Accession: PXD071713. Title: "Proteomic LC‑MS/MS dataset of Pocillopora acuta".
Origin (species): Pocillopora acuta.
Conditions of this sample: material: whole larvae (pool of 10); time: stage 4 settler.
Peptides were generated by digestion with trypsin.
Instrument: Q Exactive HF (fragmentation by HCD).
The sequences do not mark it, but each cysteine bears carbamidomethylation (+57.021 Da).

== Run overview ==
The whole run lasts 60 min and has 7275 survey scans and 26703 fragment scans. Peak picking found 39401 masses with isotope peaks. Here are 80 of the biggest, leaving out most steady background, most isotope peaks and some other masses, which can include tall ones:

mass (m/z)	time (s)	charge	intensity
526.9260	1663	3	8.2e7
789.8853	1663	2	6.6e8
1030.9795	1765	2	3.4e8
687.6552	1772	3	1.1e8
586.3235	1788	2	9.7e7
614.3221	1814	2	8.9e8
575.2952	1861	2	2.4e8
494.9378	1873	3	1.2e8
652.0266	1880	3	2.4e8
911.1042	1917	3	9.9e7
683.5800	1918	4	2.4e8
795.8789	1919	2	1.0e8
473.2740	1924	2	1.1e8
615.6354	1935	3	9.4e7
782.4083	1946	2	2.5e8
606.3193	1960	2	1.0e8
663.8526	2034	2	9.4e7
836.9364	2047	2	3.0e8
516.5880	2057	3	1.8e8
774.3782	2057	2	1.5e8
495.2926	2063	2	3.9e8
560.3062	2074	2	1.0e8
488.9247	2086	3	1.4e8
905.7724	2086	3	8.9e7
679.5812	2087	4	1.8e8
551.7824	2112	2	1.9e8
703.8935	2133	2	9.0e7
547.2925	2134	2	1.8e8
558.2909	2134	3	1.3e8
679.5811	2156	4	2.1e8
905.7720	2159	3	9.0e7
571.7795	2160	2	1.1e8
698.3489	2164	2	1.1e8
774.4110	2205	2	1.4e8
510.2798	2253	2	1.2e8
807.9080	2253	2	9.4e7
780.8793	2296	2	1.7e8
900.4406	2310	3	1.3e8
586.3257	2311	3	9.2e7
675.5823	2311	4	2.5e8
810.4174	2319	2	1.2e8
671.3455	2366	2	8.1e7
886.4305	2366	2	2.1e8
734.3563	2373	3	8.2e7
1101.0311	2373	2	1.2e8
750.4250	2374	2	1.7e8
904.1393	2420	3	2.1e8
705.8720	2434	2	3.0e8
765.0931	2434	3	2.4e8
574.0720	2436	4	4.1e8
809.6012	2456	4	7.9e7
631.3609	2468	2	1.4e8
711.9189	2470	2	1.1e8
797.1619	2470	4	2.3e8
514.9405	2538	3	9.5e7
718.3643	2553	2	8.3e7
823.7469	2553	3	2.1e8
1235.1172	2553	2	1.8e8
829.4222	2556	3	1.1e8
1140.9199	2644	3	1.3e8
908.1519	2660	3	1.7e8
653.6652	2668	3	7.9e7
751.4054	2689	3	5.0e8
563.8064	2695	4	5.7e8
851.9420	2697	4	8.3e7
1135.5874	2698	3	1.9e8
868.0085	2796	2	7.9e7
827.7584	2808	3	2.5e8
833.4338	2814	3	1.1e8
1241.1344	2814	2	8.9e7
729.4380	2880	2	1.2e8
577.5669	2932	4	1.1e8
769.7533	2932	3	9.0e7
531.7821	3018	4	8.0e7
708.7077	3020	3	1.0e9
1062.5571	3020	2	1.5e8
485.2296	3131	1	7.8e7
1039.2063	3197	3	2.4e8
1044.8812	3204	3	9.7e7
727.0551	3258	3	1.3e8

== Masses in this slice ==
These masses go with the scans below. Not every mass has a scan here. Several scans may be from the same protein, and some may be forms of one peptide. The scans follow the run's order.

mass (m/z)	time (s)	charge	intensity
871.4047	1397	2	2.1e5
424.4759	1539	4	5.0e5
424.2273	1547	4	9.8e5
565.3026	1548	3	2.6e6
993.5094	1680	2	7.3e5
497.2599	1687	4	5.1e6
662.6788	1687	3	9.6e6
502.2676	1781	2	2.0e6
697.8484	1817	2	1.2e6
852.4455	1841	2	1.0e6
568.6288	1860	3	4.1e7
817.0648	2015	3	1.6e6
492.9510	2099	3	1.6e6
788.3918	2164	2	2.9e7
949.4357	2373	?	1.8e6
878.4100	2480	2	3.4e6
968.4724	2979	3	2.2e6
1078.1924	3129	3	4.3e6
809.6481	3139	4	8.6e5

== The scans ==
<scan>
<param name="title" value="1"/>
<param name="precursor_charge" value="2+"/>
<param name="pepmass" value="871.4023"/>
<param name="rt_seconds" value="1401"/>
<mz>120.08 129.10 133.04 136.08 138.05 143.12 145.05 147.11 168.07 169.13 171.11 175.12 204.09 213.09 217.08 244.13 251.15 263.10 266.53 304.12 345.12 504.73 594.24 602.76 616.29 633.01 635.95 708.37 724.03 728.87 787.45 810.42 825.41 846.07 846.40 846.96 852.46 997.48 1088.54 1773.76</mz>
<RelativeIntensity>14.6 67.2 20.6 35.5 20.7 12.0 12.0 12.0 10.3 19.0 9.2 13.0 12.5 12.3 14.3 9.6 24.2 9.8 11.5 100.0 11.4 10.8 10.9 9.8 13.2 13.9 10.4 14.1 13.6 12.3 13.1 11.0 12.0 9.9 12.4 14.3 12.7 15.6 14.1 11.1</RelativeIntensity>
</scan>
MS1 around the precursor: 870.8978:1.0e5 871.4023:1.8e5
Candidate peptides: unidentified

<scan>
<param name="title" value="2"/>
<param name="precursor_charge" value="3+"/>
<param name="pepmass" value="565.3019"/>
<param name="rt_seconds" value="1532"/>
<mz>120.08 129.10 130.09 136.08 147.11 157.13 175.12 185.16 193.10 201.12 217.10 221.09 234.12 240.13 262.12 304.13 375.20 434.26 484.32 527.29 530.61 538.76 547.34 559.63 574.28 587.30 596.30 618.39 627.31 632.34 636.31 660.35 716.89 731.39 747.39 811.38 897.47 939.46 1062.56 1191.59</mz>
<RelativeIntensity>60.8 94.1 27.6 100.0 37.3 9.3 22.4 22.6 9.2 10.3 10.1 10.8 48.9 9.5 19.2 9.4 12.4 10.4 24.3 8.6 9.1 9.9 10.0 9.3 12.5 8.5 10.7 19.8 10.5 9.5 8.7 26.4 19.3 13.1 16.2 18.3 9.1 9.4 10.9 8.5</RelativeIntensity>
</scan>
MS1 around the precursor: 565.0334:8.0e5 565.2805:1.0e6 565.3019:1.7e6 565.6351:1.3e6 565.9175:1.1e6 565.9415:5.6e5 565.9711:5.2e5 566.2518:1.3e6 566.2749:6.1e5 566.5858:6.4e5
Candidate peptides:
1. NFLKEYGSHAITSVK - very strong, 99%
Assignments: [(120.08, "immonium F"), (129.10, "y1-H2O"), (130.09, "y1-NH3"), (136.08, "immonium Y"), (147.11, "y1"), (193.10, "int YG-CO"), (221.09, "int YG"), (234.12, "a2"), (262.12, "b2"), (375.20, "b3"), (434.26, "y4"), (527.29, "y14³⁺"), (538.76, "b9²⁺"), (547.34, "y5"), (559.63, "precursor-NH3³⁺"), (574.28, "b10²⁺"), (587.30, "y11-H2O²⁺"), (596.30, "y11²⁺"), (618.39, "y6"), (632.34, "b5"), (660.35, "y12²⁺"), (716.89, "y13²⁺"), (939.46, "b8"), (1062.56, "y10"), (1191.59, "y11")]

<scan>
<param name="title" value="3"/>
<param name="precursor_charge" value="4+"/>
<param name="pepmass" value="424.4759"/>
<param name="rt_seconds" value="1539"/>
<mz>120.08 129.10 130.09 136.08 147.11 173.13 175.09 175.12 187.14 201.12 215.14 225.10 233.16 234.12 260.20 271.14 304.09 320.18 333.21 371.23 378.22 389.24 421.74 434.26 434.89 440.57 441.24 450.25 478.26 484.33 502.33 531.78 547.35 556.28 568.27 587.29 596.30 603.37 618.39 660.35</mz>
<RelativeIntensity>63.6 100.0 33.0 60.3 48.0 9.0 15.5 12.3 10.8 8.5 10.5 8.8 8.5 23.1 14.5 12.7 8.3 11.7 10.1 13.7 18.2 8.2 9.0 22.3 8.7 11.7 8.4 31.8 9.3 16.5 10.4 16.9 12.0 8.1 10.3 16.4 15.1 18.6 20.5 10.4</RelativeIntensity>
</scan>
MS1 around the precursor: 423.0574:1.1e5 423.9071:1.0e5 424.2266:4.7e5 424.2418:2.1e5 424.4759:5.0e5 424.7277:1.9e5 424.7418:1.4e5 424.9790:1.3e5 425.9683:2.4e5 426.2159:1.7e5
Candidate peptides:
1. DFLKEYGSHAITSVK - weak, 60%
2. NFLKEYGSHAITSVK as its M+1 isotope - very weak, 35%
The evidence is split between these peptides.
Assignments for the leading candidate: [(120.08, "immonium F"), (129.10, "y1-H2O"), (130.09, "y1-NH3"), (136.08, "immonium Y"), (147.11, "y1"), (187.14, "int IT-CO"), (215.14, "int IT"), (225.10, "int SH"), (333.21, "y3"), (371.23, "int LKE"), (378.22, "y7²⁺"), (421.74, "y8²⁺"), (434.26, "y4"), (440.57, "y12³⁺"), (450.25, "y9²⁺"), (478.26, "y13³⁺"), (531.78, "y10²⁺"), (587.29, "y11-H2O²⁺"), (596.30, "y11²⁺"), (618.39, "y6"), (660.35, "y12²⁺")]

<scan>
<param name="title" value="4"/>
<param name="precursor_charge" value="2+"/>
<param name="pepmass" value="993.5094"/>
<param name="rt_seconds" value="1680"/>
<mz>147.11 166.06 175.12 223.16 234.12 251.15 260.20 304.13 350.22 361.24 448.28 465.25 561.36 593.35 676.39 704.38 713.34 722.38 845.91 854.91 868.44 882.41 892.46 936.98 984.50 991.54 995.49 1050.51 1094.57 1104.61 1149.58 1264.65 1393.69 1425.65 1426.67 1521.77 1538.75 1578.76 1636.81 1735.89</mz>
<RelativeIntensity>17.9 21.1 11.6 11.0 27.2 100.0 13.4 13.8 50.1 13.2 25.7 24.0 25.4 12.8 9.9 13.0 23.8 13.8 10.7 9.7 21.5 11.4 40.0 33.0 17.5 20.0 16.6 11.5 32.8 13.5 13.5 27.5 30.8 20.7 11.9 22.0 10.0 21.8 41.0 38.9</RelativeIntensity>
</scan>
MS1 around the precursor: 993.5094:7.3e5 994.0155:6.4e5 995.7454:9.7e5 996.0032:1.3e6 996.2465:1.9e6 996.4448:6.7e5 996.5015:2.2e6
Candidate peptides:
1. IHVDKECLVSEDISTLK - strong, 90%
Assignments: [(147.11, "y1"), (223.16, "a2"), (251.15, "b2"), (260.20, "y2"), (350.22, "b3"), (361.24, "y3"), (448.28, "y4"), (465.25, "b4"), (561.36, "y5"), (593.35, "b5"), (676.39, "y6"), (704.38, "b6-H2O"), (713.34, "b12²⁺"), (722.38, "b6"), (854.91, "b15-H2O²⁺"), (868.44, "y15²⁺"), (882.41, "b7"), (892.46, "y8"), (936.98, "y16²⁺"), (984.50, "precursor-H2O²⁺"), (991.54, "y9"), (995.49, "b8"), (1094.57, "b9"), (1104.61, "y10"), (1264.65, "y11"), (1393.69, "y12"), (1425.65, "b12"), (1521.77, "y13"), (1538.75, "b13"), (1636.81, "y14"), (1735.89, "y15")]

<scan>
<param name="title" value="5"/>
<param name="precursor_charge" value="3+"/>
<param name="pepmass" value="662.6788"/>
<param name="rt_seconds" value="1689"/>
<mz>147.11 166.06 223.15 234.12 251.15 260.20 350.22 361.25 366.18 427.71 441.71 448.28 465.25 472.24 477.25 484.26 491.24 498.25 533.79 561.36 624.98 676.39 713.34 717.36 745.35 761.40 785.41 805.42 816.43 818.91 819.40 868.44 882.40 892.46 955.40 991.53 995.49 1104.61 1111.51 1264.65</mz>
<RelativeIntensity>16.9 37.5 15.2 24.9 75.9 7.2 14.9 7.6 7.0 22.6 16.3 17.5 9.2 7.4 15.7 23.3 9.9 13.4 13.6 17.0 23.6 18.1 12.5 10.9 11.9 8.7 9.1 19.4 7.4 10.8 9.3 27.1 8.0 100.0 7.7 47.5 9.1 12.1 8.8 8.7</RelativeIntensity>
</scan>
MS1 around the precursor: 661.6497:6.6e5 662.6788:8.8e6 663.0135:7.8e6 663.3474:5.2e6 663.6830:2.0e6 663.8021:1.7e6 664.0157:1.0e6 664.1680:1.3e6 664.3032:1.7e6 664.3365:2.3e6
Same neutral mass as scan 4, at another charge and at about the same time. The peaks in common include scan 4's y4, y5, y6, y8, y9, y10, y11 and y15²⁺.
Candidate peptides:
1. IHVDKECLVSEDISTLK - very strong, 99%
Assignments: [(147.11, "y1"), (223.15, "a2"), (251.15, "b2"), (260.20, "y2"), (350.22, "b3"), (361.25, "y3"), (441.71, "b7²⁺"), (448.28, "y4"), (465.25, "b4"), (472.24, "int VDKE"), (498.25, "b8²⁺"), (561.36, "y5"), (624.98, "y16³⁺"), (676.39, "y6"), (713.34, "b12²⁺"), (761.40, "y13²⁺"), (805.42, "y7"), (818.91, "y14²⁺"), (868.44, "y15²⁺"), (892.46, "y8"), (991.53, "y9"), (995.49, "b8"), (1104.61, "y10"), (1264.65, "y11")]

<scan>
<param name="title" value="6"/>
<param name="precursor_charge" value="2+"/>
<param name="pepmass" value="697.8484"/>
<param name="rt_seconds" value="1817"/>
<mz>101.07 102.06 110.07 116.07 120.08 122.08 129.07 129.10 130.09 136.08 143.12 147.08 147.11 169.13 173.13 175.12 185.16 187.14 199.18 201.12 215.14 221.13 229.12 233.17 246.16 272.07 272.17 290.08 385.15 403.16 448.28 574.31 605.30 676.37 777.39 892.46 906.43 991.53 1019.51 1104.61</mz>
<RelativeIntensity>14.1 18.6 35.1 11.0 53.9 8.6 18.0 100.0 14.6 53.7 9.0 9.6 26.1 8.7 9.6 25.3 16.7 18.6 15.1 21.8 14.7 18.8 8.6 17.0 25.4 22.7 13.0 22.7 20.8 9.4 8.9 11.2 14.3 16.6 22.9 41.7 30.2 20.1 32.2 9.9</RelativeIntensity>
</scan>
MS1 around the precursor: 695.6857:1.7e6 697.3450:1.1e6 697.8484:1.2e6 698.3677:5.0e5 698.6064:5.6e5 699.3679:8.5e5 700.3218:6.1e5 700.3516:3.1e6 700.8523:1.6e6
Candidate peptides:
1. ECLVSEDISTLK as its M+1 isotope - strong, 90%
Assignments: [(102.06, "a1"), (129.10, "y1-H2O"), (130.09, "y1-NH3"), (147.11, "y1"), (272.07, "b2-H2O"), (290.08, "b2"), (385.15, "b3-H2O"), (403.16, "b3"), (448.28, "y4"), (892.46, "y8"), (991.53, "y9"), (1104.61, "y10")]

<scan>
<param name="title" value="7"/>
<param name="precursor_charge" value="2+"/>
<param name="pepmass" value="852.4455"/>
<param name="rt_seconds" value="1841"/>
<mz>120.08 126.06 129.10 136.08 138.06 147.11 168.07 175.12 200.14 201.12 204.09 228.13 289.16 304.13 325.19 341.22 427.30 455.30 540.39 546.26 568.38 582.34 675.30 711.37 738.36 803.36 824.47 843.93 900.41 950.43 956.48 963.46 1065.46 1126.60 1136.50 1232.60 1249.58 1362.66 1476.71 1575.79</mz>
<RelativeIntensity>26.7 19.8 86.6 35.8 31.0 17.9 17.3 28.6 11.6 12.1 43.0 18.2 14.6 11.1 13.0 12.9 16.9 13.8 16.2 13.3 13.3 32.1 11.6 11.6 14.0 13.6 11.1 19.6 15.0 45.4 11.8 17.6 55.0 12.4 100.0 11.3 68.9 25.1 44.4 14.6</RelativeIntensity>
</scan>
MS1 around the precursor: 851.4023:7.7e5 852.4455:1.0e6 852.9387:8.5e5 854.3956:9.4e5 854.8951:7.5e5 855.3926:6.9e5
Candidate peptides:
1. KVNLLADFQEQENR - moderate, 80%
2. KVNILADFQEQENR - very weak, 10%
I/L variants: identical fragment masses.
Assignments for the leading candidate: [(120.08, "immonium F"), (175.12, "y1"), (200.14, "int NL-CO"), (228.13, "int NL"), (289.16, "y2"), (325.19, "b3-NH3"), (341.22, "int NLL"), (427.30, "a4"), (455.30, "b4"), (540.39, "a5"), (546.26, "y4"), (568.38, "b5"), (675.30, "y5"), (803.36, "y6"), (843.93, "precursor-NH3²⁺"), (950.43, "y7"), (1065.46, "y8"), (1136.50, "y9"), (1249.58, "y10"), (1362.66, "y11"), (1476.71, "y12"), (1575.79, "y13")]

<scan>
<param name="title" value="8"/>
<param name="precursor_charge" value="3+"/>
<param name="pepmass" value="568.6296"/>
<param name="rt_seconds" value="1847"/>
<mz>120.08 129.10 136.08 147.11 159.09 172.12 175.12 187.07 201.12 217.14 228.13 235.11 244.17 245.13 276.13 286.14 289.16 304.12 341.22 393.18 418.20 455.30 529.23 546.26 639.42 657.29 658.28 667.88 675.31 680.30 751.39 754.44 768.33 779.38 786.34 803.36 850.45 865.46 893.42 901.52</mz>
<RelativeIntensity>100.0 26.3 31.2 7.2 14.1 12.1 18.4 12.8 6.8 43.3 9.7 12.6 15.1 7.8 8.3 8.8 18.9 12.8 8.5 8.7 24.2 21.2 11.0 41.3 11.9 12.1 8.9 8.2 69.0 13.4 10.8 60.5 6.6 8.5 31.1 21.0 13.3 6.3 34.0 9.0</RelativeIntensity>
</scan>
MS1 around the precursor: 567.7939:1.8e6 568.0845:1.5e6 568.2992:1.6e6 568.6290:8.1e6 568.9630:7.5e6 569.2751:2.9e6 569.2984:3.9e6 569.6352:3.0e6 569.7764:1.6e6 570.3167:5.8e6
Candidate peptides:
1. KVNLLADFQEQENR - strong, 90%
2. KVNILADFQEQENR - very weak, 10%
I/L variants: identical fragment masses.
Assignments for the leading candidate: [(120.08, "immonium F"), (175.12, "y1"), (187.07, "int AD"), (228.13, "int NL"), (276.13, "int FQ"), (289.16, "y2"), (341.22, "int NLL"), (393.18, "y6-H2O²⁺"), (418.20, "y3"), (455.30, "b4"), (529.23, "y4-NH3"), (546.26, "y4"), (639.42, "b6"), (657.29, "y5-H2O"), (658.28, "y5-NH3"), (675.31, "y5"), (754.44, "b7"), (779.38, "y13-H2O²⁺"), (786.34, "y6-NH3"), (803.36, "y6"), (901.52, "b8")]

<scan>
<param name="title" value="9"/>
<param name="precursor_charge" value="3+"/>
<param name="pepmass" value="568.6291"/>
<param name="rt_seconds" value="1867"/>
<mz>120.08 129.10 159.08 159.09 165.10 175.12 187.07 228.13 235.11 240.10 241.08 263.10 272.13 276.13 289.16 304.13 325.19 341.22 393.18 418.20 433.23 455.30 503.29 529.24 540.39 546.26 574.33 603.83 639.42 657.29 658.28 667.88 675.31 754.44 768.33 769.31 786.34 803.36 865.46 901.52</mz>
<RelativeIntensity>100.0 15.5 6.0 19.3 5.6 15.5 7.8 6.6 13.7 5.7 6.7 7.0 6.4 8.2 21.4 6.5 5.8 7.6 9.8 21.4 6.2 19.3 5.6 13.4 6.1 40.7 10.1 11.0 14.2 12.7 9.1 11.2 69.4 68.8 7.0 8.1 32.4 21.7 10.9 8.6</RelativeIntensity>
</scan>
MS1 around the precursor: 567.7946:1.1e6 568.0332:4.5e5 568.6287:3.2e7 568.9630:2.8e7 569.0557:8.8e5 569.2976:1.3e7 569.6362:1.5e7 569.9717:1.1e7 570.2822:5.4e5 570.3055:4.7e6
The same precursor as scan 8 and at about the same time. Shared peaks include scan 8's b7, b8, y1, y2, y3, y4, y5 and y6.
Candidate peptides:
1. KVNLLADFQEQENR - strong, 90%
2. KVNILADFQEQENR - very weak, 10%
I/L variants: identical fragment masses.
Assignments for the leading candidate: [(120.08, "immonium F"), (159.08, "int AD-CO"), (175.12, "y1"), (187.07, "int AD"), (228.13, "int NL"), (235.11, "int DF-CO"), (263.10, "int DF"), (272.13, "y2-NH3"), (276.13, "int FQ"), (289.16, "y2"), (325.19, "b3-NH3"), (341.22, "int NLL"), (393.18, "y6-H2O²⁺"), (418.20, "y3"), (455.30, "b4"), (529.24, "y4-NH3"), (546.26, "y4"), (639.42, "b6"), (657.29, "y5-H2O"), (658.28, "y5-NH3"), (675.31, "y5"), (754.44, "b7"), (786.34, "y6-NH3"), (803.36, "y6"), (901.52, "b8")]

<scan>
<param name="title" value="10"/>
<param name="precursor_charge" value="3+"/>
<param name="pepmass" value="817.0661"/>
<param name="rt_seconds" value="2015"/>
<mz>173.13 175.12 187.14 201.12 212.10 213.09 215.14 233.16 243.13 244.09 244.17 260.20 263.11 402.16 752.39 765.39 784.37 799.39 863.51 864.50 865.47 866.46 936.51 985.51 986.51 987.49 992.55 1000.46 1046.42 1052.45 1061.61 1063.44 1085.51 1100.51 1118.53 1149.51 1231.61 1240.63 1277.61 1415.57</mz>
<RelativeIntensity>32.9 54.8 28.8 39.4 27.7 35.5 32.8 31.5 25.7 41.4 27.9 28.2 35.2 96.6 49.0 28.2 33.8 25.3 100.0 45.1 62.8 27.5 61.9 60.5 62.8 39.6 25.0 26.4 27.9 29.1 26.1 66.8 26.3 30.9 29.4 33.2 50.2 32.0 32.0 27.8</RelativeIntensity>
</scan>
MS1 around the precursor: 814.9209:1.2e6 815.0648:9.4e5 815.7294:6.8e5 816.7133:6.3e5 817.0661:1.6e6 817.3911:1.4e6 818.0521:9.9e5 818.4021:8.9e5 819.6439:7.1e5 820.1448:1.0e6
Candidate peptides:
1. KFEHEDYNPNNFQNDIALLK - weak, 60%
Assignments: [(187.14, "y3²⁺"), (260.20, "y2"), (1046.42, "b8-NH3"), (1061.61, "y9"), (1063.44, "b8")]

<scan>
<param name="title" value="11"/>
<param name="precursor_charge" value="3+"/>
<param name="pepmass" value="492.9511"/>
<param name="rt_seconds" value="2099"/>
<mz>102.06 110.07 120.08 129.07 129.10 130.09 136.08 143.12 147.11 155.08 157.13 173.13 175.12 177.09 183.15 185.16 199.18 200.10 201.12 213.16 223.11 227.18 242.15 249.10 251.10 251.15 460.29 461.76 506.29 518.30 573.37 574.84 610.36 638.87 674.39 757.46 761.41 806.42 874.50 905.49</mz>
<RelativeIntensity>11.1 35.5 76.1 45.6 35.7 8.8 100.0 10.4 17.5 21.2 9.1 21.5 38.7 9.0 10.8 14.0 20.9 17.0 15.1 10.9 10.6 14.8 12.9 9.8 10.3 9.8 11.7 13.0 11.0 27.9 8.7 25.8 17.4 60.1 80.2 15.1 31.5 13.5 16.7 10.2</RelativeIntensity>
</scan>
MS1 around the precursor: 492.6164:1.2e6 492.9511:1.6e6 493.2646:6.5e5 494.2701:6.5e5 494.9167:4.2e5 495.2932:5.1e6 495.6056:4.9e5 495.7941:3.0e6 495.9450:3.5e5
Candidate peptides:
1. GAAGALLVYDITRR as its M+1 isotope - strong, 90%
Assignments: [(129.07, "b2"), (136.08, "immonium Y"), (175.12, "y1"), (185.16, "int LV-CO"), (199.18, "int LL-CO"), (200.10, "b3"), (213.16, "int LV"), (227.18, "int LL"), (242.15, "int GAL"), (461.76, "y7²⁺"), (518.30, "y8²⁺"), (574.84, "y9²⁺"), (610.36, "y10²⁺"), (638.87, "y11²⁺"), (674.39, "y12²⁺"), (806.42, "y6-NH3"), (905.49, "y7-NH3")]

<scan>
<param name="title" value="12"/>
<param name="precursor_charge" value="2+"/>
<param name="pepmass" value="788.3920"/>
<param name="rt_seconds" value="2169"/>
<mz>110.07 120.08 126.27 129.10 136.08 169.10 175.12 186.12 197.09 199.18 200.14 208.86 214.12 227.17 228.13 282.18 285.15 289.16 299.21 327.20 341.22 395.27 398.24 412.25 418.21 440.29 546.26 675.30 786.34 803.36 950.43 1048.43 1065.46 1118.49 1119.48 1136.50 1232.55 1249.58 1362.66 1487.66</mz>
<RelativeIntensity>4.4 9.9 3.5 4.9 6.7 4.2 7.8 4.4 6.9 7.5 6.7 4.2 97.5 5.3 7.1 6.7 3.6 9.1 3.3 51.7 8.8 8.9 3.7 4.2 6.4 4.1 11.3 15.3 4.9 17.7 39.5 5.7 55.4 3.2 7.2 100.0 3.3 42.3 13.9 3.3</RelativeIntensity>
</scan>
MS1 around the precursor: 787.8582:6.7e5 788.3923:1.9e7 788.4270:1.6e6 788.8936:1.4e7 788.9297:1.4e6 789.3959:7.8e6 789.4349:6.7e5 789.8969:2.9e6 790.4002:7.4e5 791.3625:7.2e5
Compared with scan 9, the neutral mass is about 128.10 Da lighter. Shared peaks include that scan's y1, y2, y3, y4, y5 and y6. Moved by the same mass: that scan's b4 to 327.20 (b3 here).
Candidate peptides:
1. VNLLADFQEQENR - strong, 90%
2. VNILADFQEQENR - very weak, 10%
I/L variants: identical fragment masses.
Assignments for the leading candidate: [(120.08, "immonium F"), (175.12, "y1"), (186.12, "a2"), (197.09, "b2-NH3"), (199.18, "int LL-CO"), (200.14, "int NL-CO"), (214.12, "b2"), (227.17, "int LL"), (228.13, "int NL"), (289.16, "y2"), (299.21, "a3"), (327.20, "b3"), (341.22, "int NLL"), (412.25, "int NLLA"), (418.21, "y3"), (440.29, "b4"), (546.26, "y4"), (675.30, "y5"), (786.34, "y6-NH3"), (803.36, "y6"), (950.43, "y7"), (1048.43, "y8-NH3"), (1065.46, "y8"), (1118.49, "y9-H2O"), (1136.50, "y9"), (1232.55, "y10-NH3"), (1249.58, "y10"), (1362.66, "y11")]

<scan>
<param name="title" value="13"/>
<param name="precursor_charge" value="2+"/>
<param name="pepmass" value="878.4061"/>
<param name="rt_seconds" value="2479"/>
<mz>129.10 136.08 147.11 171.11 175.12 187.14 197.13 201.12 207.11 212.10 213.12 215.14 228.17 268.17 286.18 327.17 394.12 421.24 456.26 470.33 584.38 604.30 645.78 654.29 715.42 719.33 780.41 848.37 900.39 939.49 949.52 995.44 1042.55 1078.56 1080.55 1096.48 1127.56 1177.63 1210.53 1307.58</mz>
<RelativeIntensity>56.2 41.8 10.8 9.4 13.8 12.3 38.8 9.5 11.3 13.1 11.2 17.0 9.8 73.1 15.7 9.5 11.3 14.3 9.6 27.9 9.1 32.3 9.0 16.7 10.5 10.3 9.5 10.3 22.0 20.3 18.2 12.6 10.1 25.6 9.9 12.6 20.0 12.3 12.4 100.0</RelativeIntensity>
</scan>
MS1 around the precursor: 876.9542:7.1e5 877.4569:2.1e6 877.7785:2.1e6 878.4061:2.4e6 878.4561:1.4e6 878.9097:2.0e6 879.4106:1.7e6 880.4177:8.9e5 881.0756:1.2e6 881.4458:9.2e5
Candidate peptides:
1. ITAYPNTFEDWGWR - very strong, 99%
Assignments: [(136.08, "immonium Y"), (175.12, "y1"), (187.14, "a2"), (197.13, "b2-H2O"), (212.10, "int PN"), (215.14, "b2"), (268.17, "b3-H2O"), (286.18, "b3"), (604.30, "y4"), (645.78, "y10-NH3²⁺"), (654.29, "y10²⁺"), (719.33, "y5"), (848.37, "y6"), (995.44, "y7"), (1096.48, "y8"), (1210.53, "y9"), (1307.58, "y10")]
Further peaks fit a co-eluting peptide: VKPGISDLSDDPTQVEAYMNPLLK (3+), giving y1 147.11, b2 228.17, y4 470.33, y8 949.52, y9 1078.56, b11 1127.56, y10 1177.63

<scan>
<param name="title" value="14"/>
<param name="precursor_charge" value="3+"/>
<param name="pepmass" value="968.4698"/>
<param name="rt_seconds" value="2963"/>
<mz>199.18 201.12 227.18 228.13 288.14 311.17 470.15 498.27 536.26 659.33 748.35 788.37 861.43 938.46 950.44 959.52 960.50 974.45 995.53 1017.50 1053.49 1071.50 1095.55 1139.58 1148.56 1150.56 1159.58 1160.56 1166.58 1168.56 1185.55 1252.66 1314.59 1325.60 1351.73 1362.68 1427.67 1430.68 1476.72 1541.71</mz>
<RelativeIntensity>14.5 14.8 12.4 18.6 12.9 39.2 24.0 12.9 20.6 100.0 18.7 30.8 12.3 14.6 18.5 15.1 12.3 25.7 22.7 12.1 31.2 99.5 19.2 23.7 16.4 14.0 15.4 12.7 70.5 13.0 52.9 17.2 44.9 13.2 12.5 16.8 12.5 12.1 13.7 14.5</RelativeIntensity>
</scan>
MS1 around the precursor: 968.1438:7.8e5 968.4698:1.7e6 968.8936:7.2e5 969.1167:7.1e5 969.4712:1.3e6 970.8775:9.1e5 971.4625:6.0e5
Candidate peptides:
1. GTFLKDFEDLPVNIENPWEPNSWR - strong, 90%
Assignments: [(228.13, "int NI"), (288.14, "b3-H2O"), (311.17, "int PVN"), (536.26, "y8²⁺"), (659.33, "y5"), (788.37, "y6"), (938.46, "b8"), (974.45, "y7"), (1053.49, "b9"), (1071.50, "y8"), (1148.56, "b10-H2O"), (1166.58, "b10"), (1185.55, "y9"), (1314.59, "y10"), (1362.68, "b12"), (1427.67, "y11"), (1476.72, "b13"), (1541.71, "y12")]

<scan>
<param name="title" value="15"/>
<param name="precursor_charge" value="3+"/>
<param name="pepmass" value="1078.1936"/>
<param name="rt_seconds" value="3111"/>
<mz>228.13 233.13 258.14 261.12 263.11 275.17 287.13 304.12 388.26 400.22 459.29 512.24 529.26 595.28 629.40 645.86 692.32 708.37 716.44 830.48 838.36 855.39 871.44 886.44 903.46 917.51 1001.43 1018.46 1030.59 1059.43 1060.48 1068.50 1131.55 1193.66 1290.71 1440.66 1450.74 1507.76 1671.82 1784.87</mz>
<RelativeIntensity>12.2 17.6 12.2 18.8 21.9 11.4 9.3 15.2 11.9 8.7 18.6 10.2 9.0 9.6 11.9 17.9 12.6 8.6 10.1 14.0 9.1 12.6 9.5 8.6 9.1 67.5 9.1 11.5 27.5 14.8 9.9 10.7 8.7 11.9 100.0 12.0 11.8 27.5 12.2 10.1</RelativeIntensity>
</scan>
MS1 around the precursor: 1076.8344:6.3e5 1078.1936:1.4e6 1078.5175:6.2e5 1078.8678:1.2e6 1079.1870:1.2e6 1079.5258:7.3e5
Candidate peptides:
1. ATNLEYYYLGFLNYGCPYLSNSGLAIQK - moderate, 65%
2. ATNLEYYYLGFLNYGCPYISNSGLAIQK - very weak, 30%
I/L variants: identical fragment masses.
Assignments for the leading candidate: [(228.13, "int NL"), (233.13, "int PY-CO"), (258.14, "y2-NH3"), (261.12, "int PY"), (275.17, "y2"), (287.13, "b3"), (388.26, "y3"), (400.22, "b4"), (459.29, "y4"), (512.24, "b5-NH3"), (529.26, "b5"), (629.40, "y6"), (645.86, "y12²⁺"), (692.32, "b6"), (830.48, "y8"), (838.36, "b7-NH3"), (855.39, "b7"), (917.51, "y9"), (1001.43, "b8-NH3"), (1018.46, "b8"), (1030.59, "y10"), (1131.55, "b9"), (1193.66, "y11"), (1290.71, "y12"), (1450.74, "y13"), (1507.76, "y14"), (1784.87, "y16")]

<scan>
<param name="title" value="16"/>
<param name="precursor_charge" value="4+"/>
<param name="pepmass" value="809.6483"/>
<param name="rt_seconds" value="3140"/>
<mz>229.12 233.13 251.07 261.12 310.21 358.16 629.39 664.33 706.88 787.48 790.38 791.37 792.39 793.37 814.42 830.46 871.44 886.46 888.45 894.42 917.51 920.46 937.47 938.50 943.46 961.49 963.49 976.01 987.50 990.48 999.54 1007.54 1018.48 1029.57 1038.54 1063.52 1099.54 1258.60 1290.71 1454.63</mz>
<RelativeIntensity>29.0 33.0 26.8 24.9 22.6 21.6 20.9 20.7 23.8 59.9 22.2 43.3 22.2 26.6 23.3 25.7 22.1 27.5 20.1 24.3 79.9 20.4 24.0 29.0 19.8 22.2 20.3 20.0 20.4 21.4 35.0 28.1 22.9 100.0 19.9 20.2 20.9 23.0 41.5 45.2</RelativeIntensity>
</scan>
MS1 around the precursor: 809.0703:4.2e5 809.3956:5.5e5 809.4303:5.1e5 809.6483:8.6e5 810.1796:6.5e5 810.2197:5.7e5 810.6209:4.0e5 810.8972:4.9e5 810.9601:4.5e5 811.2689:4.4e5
Candidate peptides:
1. ATNLEYYYLGFLNYGCPYISNSGLAIQK as its M+3 isotope - very weak, 25%
2. ATNLEYYYLGFLNYGCPYLSNSGLAIQK as its M+3 isotope - very weak, 25%
I/L variants: identical fragment masses.
Assignments for the leading candidate: [(629.39, "y6"), (830.46, "y8"), (917.51, "y9"), (1099.54, "y20-NH3²⁺"), (1290.71, "y12")]

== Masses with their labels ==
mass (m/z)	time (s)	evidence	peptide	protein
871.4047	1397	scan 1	unknown	-
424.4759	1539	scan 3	DFLKEYGSHAITSVK (uncertain)	MACPF domain-containing protein (A0AAU9WRJ1) (or a close relative), if the peptide is right
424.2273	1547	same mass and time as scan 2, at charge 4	NFLKEYGSHAITSVK	MACPF domain-containing protein (A0AAU9WRJ1)
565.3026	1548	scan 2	NFLKEYGSHAITSVK	MACPF domain-containing protein (A0AAU9WRJ1)
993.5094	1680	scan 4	IHVDKECLVSEDISTLK	MACPF domain-containing protein (A0AAU9WRJ1)
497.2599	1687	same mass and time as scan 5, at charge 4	IHVDKECLVSEDISTLK	MACPF domain-containing protein (A0AAU9WRJ1)
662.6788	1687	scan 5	IHVDKECLVSEDISTLK	MACPF domain-containing protein (A0AAU9WRJ1)
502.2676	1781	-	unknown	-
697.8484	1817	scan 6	ECLVSEDISTLK as its M+1 isotope	MACPF domain-containing protein (A0AAU9WRJ1)
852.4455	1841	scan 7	KVNLLADFQEQENR (I or L uncertain)	MACPF domain-containing protein (A0AAU9WRJ1)
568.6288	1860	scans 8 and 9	KVNLLADFQEQENR	MACPF domain-containing protein (A0AAU9WRJ1)
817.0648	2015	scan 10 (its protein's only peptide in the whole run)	KFEHEDYNPNNFQNDIALLK (uncertain)	Uncharacterized protein (A0AAU9W9P1), if the peptide is right (rests on one peptide)
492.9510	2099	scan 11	GAAGALLVYDITRR as its M+1 isotope	-
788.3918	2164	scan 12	VNLLADFQEQENR	MACPF domain-containing protein (A0AAU9WRJ1)
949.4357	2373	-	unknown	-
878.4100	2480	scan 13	ITAYPNTFEDWGWR	MACPF domain-containing protein (A0AAU9WRJ1)
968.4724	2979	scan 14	GTFLKDFEDLPVNIENPWEPNSWR	MACPF domain-containing protein (A0AAU9WRJ1)
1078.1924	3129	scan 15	ATNLEYYYLGFLNYGCPYLSNSGLAIQK (I or L uncertain)	MACPF domain-containing protein (A0AAU9WRJ1)
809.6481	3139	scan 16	ATNLEYYYLGFLNYGCPYISNSGLAIQK as its M+3 isotope (only a guess)	MACPF domain-containing protein (A0AAU9WRJ1), if the peptide is right

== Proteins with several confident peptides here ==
- Scans 2, 4, 5, 6, 7, 8, 9, 12, 13, 14 and 15: 8 peptides of MACPF domain-containing protein (PMEA_00009786, A0AAU9WRJ1, Pocillopora meandrina). These scans cover residues 37-50, 133-173, 177-191, 317-344 and 402-415 of its 463 residues. Scans 3 and 16 may belong here too.